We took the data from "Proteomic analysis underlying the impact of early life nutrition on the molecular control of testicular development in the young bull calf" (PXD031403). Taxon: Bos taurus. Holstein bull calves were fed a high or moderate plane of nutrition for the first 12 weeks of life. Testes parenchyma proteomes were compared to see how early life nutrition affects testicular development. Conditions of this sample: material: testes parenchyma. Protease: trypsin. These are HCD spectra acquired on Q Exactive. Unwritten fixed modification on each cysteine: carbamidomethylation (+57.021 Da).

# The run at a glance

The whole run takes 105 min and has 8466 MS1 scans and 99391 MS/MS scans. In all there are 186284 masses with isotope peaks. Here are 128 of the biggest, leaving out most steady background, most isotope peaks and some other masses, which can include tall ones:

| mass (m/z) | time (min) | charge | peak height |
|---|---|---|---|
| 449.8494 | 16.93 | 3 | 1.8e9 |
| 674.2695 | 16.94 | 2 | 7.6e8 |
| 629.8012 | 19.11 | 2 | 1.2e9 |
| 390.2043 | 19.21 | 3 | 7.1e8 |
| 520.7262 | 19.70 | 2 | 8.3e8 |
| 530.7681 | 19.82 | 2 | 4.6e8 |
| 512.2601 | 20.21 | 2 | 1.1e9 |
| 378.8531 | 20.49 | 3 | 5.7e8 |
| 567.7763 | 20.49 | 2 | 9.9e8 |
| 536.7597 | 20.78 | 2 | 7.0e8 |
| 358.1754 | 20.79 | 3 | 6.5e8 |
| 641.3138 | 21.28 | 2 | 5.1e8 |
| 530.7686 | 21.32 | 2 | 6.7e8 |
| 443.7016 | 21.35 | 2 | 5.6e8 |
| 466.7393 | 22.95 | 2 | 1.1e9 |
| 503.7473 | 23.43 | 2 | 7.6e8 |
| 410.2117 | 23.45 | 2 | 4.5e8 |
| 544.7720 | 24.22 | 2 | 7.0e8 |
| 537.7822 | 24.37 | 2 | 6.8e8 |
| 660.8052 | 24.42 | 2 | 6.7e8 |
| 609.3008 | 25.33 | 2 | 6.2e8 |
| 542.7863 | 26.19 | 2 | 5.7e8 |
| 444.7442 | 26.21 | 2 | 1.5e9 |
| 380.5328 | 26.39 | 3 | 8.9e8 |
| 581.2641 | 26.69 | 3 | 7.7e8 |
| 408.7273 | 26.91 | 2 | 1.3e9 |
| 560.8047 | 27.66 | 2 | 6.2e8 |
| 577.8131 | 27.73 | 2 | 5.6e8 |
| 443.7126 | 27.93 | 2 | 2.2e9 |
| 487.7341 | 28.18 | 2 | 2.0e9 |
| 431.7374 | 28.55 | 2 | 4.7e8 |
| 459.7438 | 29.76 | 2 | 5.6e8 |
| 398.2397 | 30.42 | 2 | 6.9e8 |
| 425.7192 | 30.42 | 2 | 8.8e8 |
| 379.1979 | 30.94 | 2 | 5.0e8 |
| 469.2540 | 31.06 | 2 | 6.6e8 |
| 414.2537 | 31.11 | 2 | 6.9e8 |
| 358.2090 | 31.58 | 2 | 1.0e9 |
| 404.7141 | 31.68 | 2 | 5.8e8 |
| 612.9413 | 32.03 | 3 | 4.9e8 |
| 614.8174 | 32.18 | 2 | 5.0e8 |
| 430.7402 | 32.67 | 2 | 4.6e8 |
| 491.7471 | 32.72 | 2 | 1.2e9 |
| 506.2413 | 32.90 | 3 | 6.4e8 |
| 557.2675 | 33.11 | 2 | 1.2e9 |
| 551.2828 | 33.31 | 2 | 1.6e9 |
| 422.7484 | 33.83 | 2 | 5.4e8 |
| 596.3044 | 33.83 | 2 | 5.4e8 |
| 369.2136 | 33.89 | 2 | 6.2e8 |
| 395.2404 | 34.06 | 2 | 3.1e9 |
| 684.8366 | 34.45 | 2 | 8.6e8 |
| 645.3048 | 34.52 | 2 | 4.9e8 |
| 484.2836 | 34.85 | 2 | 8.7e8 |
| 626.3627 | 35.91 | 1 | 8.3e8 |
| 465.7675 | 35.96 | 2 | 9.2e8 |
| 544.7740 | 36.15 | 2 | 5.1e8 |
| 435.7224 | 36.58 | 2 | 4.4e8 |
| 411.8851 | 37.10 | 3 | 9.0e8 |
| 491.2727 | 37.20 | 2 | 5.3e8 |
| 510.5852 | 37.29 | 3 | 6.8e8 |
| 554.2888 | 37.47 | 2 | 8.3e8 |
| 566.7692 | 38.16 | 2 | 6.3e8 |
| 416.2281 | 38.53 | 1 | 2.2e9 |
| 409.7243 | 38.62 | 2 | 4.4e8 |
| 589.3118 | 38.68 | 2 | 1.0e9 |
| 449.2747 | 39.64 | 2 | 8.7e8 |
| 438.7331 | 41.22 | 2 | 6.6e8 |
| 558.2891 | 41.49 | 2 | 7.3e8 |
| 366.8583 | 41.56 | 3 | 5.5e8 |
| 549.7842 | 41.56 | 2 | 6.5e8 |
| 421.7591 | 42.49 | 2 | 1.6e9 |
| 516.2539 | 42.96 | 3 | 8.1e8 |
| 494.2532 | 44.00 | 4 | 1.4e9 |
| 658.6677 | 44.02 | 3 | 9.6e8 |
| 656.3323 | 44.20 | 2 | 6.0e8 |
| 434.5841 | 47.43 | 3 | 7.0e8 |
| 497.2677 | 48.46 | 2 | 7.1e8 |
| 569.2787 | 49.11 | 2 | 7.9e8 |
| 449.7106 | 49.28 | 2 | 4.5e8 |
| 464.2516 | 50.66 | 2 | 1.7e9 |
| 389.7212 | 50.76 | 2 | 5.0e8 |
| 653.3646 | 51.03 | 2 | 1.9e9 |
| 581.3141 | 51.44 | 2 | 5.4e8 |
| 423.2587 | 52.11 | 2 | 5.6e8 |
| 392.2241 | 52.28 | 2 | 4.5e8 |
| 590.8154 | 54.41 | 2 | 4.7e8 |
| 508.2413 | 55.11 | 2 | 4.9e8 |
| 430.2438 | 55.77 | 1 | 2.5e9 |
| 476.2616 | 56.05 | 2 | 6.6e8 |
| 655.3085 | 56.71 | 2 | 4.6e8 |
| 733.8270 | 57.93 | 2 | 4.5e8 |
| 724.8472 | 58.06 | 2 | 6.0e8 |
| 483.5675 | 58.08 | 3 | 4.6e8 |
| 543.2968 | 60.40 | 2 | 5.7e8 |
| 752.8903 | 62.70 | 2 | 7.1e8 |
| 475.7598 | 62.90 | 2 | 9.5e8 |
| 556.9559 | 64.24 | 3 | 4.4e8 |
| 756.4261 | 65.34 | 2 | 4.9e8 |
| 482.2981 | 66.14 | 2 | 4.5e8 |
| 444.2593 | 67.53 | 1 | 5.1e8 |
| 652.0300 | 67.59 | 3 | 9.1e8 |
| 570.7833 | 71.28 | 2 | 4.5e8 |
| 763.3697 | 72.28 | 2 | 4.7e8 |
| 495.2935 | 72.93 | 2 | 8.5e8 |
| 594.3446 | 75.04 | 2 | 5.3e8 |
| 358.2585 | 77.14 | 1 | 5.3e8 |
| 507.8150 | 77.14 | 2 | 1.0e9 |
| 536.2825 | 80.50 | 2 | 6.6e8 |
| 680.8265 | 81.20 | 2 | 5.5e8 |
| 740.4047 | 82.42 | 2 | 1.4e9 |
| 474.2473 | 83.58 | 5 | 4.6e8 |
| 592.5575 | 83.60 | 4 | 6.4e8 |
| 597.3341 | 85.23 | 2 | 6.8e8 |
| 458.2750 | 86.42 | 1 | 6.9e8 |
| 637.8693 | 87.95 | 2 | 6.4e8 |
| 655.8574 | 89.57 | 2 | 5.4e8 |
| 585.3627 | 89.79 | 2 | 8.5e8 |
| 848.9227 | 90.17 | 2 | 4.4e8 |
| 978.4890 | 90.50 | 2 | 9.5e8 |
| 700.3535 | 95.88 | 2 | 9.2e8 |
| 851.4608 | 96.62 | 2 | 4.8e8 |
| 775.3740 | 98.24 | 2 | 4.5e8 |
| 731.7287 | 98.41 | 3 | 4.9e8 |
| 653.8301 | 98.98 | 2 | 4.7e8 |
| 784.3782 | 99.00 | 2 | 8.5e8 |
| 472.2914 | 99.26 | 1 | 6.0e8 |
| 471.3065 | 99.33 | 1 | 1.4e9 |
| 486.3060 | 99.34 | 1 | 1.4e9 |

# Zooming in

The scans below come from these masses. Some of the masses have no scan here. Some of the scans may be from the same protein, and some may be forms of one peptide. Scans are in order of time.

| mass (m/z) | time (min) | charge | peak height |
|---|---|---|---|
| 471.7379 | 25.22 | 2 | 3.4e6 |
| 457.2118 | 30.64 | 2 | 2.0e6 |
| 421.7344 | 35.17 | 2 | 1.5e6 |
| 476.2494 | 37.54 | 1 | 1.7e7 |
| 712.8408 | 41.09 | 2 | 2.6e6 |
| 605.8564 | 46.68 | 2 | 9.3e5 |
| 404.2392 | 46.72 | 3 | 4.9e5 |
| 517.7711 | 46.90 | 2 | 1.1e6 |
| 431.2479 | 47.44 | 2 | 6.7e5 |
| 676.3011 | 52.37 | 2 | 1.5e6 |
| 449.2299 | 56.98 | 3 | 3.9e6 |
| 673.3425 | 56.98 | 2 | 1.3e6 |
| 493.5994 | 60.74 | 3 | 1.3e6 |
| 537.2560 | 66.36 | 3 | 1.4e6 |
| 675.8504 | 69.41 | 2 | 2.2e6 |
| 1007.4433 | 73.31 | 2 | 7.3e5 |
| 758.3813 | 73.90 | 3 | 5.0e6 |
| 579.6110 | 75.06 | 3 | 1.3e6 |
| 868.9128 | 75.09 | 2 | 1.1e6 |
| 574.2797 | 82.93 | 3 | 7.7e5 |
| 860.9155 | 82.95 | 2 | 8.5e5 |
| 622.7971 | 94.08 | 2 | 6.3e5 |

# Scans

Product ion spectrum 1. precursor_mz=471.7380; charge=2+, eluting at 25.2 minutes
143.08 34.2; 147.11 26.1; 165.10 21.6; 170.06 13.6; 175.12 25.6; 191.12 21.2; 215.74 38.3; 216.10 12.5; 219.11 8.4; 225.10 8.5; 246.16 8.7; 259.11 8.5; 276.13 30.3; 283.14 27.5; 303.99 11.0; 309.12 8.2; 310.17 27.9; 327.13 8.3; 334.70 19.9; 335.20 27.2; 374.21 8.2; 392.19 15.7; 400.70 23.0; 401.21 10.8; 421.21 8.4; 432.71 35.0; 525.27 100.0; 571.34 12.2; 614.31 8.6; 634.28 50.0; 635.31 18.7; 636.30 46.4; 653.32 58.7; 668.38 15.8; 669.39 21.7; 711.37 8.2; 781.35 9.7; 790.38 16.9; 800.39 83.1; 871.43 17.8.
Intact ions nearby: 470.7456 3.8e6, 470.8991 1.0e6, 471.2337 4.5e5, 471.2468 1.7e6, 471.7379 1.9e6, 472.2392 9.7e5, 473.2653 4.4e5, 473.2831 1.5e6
Proposed peptide: AAFQSQYK
Probability: 0.99
Annotated peaks: 147.11 y1 | 310.17 y2 | 525.27 y4 | 653.32 y5 | 800.39 y6 | 400.70 y6++ | 871.43 y7 | 143.08 b2 | 421.21 y3-NH3 | 636.30 y5-NH3 | 392.19 y6-NH3++ | 191.12 int(AF-CO) | 216.10 int(QS) | 219.11 int(AF) | 276.13 int(FQ)

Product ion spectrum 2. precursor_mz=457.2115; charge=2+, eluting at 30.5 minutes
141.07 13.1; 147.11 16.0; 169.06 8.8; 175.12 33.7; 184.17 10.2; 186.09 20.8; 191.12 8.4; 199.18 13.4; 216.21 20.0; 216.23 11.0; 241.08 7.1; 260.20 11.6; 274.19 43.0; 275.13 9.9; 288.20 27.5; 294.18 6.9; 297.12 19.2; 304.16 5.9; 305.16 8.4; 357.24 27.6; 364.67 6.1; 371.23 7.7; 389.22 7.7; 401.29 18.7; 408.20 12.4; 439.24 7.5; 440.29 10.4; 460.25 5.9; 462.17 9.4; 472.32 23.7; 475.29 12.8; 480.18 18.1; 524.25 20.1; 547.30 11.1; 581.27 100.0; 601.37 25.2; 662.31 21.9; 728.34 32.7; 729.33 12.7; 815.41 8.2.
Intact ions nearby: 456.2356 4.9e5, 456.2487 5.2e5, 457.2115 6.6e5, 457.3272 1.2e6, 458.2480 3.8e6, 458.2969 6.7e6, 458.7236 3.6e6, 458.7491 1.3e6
Proposed peptide: GGAFGGYER
Probability: 0.99
Annotated peaks: 175.12 y1 | 304.16 y2 | 524.25 y4 | 581.27 y5 | 728.34 y6 | 364.67 y6++ | 186.09 b3

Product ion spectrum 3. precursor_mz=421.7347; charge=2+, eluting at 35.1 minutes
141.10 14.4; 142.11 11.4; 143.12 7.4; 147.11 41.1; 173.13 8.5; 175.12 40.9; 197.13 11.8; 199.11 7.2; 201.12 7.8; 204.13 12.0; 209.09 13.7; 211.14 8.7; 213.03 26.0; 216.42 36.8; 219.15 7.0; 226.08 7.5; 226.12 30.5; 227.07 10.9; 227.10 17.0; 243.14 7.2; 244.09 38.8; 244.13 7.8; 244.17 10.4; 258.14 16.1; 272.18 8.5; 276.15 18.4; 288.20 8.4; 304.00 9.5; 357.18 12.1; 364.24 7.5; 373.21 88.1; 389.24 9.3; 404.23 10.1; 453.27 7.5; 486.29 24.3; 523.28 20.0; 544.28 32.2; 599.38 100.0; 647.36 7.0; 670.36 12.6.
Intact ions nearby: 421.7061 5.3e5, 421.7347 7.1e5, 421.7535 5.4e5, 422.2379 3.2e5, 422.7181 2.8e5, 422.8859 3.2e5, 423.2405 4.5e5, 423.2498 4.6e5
Proposed peptide: DQLLPEK
Probability: 0.99
Annotated peaks: 147.11 y1 | 276.15 y2 | 373.21 y3 | 486.29 y4 | 599.38 y5 | 244.09 b2 | 357.18 b3 | 258.14 y2-H2O | 226.08 b2-H2O | 227.07 b2-NH3 | 199.11 int(PE-CO) | 209.09 int(PE-H2O) | 211.14 int(LP) | 227.10 int(PE)

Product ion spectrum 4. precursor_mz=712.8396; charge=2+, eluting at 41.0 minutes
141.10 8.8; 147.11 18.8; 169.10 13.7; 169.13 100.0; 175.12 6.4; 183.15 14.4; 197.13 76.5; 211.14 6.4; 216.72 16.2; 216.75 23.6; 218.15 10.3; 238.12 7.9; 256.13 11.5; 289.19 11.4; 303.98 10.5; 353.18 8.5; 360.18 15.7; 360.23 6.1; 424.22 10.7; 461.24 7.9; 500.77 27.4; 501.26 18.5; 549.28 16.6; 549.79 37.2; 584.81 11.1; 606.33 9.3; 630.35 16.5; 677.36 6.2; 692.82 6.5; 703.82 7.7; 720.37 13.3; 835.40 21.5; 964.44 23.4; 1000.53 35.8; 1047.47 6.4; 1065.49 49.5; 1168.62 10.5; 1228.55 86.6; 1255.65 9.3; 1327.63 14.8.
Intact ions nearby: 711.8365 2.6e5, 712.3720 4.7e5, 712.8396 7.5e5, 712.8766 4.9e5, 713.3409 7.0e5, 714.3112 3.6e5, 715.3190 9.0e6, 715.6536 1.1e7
Proposed peptide: PVYTEDCSLAAAK
Probability: 0.99
Annotated peaks: 147.11 y1 | 218.15 y2 | 289.19 y3 | 720.37 y7 | 835.40 y8 | 964.44 y9 | 1065.49 y10 | 1228.55 y11 | 1327.63 y12 | 197.13 b2 | 461.24 b4 | 1047.47 y10-H2O | 169.13 a2

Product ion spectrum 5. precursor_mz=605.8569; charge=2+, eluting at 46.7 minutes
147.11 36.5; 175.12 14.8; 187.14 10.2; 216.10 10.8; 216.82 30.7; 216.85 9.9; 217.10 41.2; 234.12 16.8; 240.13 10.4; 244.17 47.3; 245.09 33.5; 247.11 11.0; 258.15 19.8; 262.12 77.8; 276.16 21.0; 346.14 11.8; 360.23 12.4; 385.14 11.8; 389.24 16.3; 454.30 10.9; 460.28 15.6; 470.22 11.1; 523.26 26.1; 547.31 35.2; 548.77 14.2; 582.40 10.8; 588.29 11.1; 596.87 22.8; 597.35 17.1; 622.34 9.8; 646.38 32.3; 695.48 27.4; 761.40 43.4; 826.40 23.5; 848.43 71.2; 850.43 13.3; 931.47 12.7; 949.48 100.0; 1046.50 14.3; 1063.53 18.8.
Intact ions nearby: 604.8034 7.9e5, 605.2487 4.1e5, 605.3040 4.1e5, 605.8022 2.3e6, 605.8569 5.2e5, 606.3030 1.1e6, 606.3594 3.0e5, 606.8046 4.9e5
Proposed peptide: ETDGILKPLPK
Probability: 0.99
Annotated peaks: 147.11 y1 | 244.17 y2 | 454.30 y4 | 582.40 y5 | 695.48 y6 | 385.14 b4-H2O

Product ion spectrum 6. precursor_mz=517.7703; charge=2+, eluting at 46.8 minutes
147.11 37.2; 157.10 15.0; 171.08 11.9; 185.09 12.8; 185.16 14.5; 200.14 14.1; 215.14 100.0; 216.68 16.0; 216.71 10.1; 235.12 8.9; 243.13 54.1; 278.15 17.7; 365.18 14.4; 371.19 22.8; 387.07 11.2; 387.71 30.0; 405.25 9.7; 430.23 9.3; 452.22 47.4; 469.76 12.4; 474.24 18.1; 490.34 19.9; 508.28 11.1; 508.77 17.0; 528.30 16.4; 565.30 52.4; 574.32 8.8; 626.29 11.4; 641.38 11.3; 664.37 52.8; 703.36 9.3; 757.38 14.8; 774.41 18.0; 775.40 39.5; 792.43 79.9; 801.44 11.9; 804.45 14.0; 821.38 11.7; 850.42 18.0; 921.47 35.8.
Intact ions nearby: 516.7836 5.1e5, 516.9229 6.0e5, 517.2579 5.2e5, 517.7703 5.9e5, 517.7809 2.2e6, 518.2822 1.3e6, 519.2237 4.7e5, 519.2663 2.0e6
Proposed peptide: ETYLHIMK
Probability: 0.90
Annotated peaks: 147.11 y1 | 278.15 y2 | 528.30 y4 | 641.38 y5 | 804.45 y6 | 757.38 b6 | 626.29 b5-H2O | 508.77 prec-H2O++
Probably mixed in: LEQVLSSMK, 2+, precursor 517.78. Ions: 243.13 b2 | 365.18 y3 | 371.19 b3 | 452.22 y4 | 565.30 y5 | 664.37 y6 | 792.43 y7 | 921.47 y8

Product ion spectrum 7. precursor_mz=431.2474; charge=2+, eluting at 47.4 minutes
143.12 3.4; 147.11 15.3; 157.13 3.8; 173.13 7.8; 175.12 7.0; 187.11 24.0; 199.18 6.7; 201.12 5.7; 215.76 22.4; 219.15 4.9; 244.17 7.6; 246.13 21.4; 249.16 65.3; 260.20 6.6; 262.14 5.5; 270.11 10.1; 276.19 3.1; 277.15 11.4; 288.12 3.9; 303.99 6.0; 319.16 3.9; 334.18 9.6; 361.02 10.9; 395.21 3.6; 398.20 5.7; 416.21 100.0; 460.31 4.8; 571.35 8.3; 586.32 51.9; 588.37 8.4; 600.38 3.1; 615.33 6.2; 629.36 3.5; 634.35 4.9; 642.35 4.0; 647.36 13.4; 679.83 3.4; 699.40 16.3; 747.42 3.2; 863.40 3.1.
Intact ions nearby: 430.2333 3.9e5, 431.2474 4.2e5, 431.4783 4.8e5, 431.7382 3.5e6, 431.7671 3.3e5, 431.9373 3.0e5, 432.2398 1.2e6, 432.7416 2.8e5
Proposed peptide: CIQSILK
Probability: 0.90
Annotated peaks: 147.11 y1 | 260.20 y2 | 460.31 y4 | 588.37 y5 | 571.35 y5-NH3 | 246.13 a2
Probably mixed in: YLGIPGDK, 2+, precursor 431.74. Ions: 262.14 y2 | 277.15 b2 | 319.16 y3 | 334.18 b3 | 416.21 y4 | 586.32 y6 | 699.40 y7

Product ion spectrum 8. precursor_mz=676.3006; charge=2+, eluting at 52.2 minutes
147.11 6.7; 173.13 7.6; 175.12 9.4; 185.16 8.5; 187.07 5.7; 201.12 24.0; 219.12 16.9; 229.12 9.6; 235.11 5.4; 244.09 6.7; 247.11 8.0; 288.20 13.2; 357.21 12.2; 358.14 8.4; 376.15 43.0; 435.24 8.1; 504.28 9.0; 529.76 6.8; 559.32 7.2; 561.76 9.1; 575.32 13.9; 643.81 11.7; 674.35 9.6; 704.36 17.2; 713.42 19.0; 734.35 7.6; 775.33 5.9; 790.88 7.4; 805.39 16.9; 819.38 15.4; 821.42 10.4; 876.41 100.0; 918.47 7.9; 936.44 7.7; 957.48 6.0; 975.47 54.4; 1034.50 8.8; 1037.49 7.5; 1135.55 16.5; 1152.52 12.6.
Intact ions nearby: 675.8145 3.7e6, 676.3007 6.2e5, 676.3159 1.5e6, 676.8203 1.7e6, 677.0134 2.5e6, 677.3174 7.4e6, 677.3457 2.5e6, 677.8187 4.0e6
Proposed peptide: DASCLAEQWSGK
Probability: 0.90
Annotated peaks: 147.11 y1 | 734.35 y6 | 805.39 y7 | 918.47 y8 | 187.07 b2
Probably mixed in: DLM[Oxidation]VGDEASELR, 2+, precursor 675.82. Ions: 175.12 y1 | 229.12 b2 | 288.20 y2 | 376.15 b3 | 504.28 y4 | 575.32 y5 | 704.36 y6 | 819.38 y7 | 876.41 y8 | 975.47 y9

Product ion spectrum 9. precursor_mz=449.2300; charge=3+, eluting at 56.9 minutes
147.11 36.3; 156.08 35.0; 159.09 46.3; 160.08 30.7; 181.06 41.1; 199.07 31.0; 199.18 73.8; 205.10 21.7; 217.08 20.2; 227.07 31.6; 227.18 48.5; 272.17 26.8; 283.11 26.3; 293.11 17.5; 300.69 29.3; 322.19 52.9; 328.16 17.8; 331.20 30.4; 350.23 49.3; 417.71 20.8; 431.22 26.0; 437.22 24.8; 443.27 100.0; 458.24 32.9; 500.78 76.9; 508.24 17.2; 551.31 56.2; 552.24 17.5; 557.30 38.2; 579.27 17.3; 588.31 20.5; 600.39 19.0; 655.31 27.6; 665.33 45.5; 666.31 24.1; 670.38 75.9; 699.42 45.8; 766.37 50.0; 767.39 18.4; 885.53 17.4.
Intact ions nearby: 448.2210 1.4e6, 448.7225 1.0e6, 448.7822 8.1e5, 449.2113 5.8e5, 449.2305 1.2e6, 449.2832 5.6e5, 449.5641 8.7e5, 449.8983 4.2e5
Proposed peptide: EDTDWVRLPSK
Probability: 0.99
Annotated peaks: 147.11 y1 | 331.20 y3 | 600.39 y5 | 300.69 y5++ | 350.23 y6++ | 885.53 y7 | 443.27 y7++ | 500.78 y8++ | 551.31 y9++ | 508.24 b8++ | 227.07 b2-H2O | 217.08 a2 | 159.09 imm(W)

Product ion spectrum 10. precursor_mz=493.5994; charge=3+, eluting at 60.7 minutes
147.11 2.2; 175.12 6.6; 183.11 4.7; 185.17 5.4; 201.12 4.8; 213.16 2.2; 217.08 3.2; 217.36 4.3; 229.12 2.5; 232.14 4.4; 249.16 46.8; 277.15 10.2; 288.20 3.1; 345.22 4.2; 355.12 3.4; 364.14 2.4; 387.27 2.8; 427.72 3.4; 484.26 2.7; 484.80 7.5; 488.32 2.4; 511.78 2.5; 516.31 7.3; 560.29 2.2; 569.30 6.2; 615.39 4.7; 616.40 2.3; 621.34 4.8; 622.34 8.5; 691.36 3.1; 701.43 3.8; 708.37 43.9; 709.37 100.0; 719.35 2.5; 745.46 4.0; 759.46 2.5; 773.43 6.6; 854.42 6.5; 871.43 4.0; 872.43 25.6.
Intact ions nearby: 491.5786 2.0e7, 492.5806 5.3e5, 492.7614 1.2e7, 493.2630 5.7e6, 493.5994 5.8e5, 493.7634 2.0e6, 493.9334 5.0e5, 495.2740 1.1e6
Proposed peptide: EVIDTGYGILDRK
Probability: 0.90
Annotated peaks: 147.11 y1 | 701.43 y6 | 511.78 y9++ | 569.30 y10++ | 229.12 b2 | 560.29 y10-H2O++ | 201.12 a2
Probably mixed in: LYSEFLGR, 2+, precursor 492.76. Ions: 175.12 y1 | 232.14 y2 | 277.15 b2 | 345.22 y3 | 621.34 y5 | 708.37 y6 | 871.43 y7

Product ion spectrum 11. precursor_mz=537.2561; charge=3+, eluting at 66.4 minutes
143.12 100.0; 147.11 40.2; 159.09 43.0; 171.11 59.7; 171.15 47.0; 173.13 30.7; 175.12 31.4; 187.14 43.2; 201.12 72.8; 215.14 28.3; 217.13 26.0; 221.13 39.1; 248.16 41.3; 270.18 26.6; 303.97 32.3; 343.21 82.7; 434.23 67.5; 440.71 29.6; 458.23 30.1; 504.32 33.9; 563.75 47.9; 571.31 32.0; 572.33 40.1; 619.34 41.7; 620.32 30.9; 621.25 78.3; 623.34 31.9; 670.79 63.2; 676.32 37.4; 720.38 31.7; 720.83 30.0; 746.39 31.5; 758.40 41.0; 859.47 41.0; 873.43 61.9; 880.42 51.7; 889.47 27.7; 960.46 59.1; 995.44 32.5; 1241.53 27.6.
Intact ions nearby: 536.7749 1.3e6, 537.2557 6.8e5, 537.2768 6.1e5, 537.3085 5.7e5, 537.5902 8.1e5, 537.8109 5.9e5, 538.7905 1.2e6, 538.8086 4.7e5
Proposed peptide: GLVVDMDGFDEERK
Probability: 0.99
Annotated peaks: 147.11 y1 | 676.32 y5 | 880.42 y7 | 440.71 y7++ | 995.44 y8 | 563.75 y9++ | 621.25 y10++ | 670.79 y11++ | 171.11 b2 | 270.18 b3 | 143.12 a2

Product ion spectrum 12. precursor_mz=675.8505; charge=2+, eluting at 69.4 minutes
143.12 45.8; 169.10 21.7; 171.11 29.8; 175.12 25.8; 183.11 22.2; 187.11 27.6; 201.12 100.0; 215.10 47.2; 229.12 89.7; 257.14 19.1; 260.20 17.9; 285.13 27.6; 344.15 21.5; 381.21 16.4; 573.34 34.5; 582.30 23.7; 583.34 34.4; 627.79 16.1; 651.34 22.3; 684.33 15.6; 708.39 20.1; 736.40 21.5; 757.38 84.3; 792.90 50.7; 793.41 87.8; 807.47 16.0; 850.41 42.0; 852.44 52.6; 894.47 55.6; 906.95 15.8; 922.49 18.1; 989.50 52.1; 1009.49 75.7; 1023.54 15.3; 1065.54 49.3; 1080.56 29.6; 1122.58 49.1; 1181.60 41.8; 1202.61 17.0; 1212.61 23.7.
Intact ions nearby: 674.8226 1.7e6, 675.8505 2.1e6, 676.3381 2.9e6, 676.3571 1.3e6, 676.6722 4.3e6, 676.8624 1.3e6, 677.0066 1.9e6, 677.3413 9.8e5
Proposed peptide: EVIDTGYGILDR
Probability: 0.99
Annotated peaks: 175.12 y1 | 573.34 y5 | 736.40 y6 | 793.41 y7 | 894.47 y8 | 1009.49 y9 | 1122.58 y10 | 229.12 b2 | 201.12 a2
Probably mixed in: AVTGTDVDIVFSK, 2+, precursor 676.36. Ions: 171.11 b2 | 381.21 y3 | 708.39 y6 | 922.49 y8 | 1023.54 y9 | 1080.56 y10 | 1181.60 y11

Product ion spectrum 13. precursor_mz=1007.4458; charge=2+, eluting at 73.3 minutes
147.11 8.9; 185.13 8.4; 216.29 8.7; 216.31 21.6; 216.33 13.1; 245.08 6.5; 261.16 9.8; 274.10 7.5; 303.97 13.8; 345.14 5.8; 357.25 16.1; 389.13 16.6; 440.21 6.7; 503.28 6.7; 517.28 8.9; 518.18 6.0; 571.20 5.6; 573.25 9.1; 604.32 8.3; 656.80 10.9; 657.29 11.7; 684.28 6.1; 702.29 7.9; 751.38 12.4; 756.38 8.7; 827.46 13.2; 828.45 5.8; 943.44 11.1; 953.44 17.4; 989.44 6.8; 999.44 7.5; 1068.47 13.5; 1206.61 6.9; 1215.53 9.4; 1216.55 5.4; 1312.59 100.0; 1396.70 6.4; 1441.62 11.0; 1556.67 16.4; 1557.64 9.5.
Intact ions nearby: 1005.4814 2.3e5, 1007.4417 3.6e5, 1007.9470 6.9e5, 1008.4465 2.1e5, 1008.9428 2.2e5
Proposed peptide: LASGEDEPFDSDFSCPIK
Probability: 0.99
Annotated peaks: 147.11 y1 | 357.25 y3 | 517.28 y4 | 604.32 y5 | 751.38 y6 | 953.44 y8 | 1068.47 y9 | 1215.53 y10 | 1312.59 y11 | 656.80 y11++ | 1441.62 y12 | 1556.67 y13 | 185.13 b2 | 573.25 b6 | 702.29 b7 | 440.21 b5-H2O | 684.28 b7-H2O | 245.08 int(ED) | 274.10 int(SGE) | 345.14 int(ASGE) | 389.13 int(SGED)

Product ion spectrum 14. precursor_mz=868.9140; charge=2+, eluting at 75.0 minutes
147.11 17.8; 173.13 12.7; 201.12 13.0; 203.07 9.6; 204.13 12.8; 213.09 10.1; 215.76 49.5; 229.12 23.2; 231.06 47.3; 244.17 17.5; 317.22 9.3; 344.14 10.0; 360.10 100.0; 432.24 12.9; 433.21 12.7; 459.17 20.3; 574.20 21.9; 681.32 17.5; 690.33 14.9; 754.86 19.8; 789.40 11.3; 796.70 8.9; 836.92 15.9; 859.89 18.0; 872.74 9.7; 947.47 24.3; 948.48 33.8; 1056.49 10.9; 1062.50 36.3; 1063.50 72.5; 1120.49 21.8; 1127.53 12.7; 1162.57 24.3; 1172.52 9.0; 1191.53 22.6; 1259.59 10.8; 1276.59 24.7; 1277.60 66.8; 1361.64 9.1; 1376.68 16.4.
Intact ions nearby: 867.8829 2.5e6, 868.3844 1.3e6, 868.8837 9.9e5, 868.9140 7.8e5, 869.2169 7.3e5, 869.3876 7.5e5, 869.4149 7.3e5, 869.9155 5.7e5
Proposed peptide: DLFGLASSEHDLSM[Oxidation]AK
Probability: 0.90
Annotated peaks: 147.11 y1 | 1120.49 y10 | 1191.53 y11 | 1361.64 y13 | 681.32 y13++ | 754.86 y14++ | 229.12 b2 | 433.21 b4 | 1172.52 b11 | 1056.49 y10-CH4SO | 1127.53 y11-CH4SO | 201.12 a2 | 836.92 prec-CH4SO++

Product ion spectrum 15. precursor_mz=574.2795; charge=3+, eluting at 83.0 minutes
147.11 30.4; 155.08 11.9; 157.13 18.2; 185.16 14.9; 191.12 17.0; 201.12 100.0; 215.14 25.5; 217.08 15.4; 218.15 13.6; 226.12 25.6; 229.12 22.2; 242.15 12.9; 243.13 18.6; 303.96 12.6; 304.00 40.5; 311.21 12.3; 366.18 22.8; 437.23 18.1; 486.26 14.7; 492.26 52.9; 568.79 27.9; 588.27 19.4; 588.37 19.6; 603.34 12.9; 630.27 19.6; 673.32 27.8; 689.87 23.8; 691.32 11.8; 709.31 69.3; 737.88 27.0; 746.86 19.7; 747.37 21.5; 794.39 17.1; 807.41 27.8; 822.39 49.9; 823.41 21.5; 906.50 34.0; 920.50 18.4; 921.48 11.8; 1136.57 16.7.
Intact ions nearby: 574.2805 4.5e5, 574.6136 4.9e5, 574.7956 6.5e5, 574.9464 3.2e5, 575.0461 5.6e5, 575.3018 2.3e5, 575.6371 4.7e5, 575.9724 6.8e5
Compared with scan 14, the neutral mass is about 16.00 Da lighter. Shared peaks include that scan's b2 and y1. Shifted by that mass, divided by the ion's charge: scan 14's y13++ to 673.32, y14++ to 746.86.
Proposed peptide: DLFGLASSEHDLSMAK
Probability: 0.90
Annotated peaks: 147.11 y1 | 218.15 y2 | 588.27 y11++ | 673.32 y13++ | 746.86 y14++ | 229.12 b2 | 794.39 y15-H2O++ | 201.12 a2 | 242.15 int(GLA) | 366.18 int(HDL) | 747.37 y14++ isotope

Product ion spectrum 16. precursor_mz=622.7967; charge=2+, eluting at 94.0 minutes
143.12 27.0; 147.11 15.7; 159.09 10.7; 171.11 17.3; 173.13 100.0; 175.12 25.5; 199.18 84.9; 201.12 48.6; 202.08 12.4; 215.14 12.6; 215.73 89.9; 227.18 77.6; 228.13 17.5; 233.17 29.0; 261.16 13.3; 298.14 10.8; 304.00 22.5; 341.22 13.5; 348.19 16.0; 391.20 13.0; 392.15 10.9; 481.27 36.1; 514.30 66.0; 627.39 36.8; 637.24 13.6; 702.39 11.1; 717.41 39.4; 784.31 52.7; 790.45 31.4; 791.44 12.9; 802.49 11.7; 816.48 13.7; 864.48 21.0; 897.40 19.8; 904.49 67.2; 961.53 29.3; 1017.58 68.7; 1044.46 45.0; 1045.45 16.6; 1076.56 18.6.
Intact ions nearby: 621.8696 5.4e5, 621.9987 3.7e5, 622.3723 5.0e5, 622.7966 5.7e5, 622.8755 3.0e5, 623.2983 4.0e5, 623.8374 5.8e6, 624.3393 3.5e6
Proposed peptide: SIFIFDEMDK
Probability: 0.95
Annotated peaks: 147.11 y1 | 637.24 y5 | 784.31 y6 | 897.40 y7 | 1044.46 y8 | 201.12 b2 | 348.19 b3 | 173.13 a2 | 392.15 int(FDE)

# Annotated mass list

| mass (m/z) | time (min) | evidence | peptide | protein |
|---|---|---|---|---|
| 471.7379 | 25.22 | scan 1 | AAFQSQYK | DDX42 |
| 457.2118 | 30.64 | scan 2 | GGAFGGYER | RBM3 |
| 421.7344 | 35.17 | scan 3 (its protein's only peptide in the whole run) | DQLLPEK | ZNF384 (rests on one peptide) |
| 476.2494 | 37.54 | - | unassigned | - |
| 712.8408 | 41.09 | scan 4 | PVYTEDCSLAAAK | AARS1 |
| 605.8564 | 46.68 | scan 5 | ETDGILKPLPK | AARS1 |
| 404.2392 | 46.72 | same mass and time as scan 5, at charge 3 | ETDGILKPLPK | AARS1 |
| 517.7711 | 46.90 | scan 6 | ETYLHIMK | ADIP |
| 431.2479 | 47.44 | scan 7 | CIQSILK | NUP88 |
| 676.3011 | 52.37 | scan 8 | DASCLAEQWSGK | CNPY3 |
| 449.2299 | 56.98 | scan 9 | EDTDWVRLPSK | CNPY3 |
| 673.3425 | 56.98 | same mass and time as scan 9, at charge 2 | EDTDWVRLPSK | CNPY3 |
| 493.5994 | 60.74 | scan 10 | EVIDTGYGILDRK | CNPY3 |
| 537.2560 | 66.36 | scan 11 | GLVVDMDGFDEERK | AARS1 |
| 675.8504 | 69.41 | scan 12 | EVIDTGYGILDR | CNPY3 |
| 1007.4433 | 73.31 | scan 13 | LASGEDEPFDSDFSCPIK | NUP88 |
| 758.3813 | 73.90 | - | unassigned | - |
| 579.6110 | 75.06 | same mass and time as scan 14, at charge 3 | DLFGLASSEHDLSM[Oxidation]AK | APPL2 |
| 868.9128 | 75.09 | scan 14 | DLFGLASSEHDLSM[Oxidation]AK | APPL2 |
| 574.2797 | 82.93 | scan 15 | DLFGLASSEHDLSMAK | APPL2 |
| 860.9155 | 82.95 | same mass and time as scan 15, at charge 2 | DLFGLASSEHDLSMAK | APPL2 |
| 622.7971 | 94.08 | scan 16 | SIFIFDEMDK | TOR1A |

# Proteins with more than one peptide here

- Scans 4, 5 and 11: 3 peptides of Alanine--tRNA ligase (AARS1, A0AAA9T5V4). These scans cover residues 292-302, 500-513 and 732-744 of its 1035 residues.
- Scans 7 and 13: 2 peptides of Nucleoporin 88kDa (NUP88, Q3SZ56). These scans cover residues 378-395 and 714-720 of its 742 residues.
- Scans 8, 9, 10 and 12: 4 peptides of Protein canopy homolog 3 (CNPY3, Q0P5N1). These scans cover residues 44-54, 77-89 and 209-220 of its 282 residues.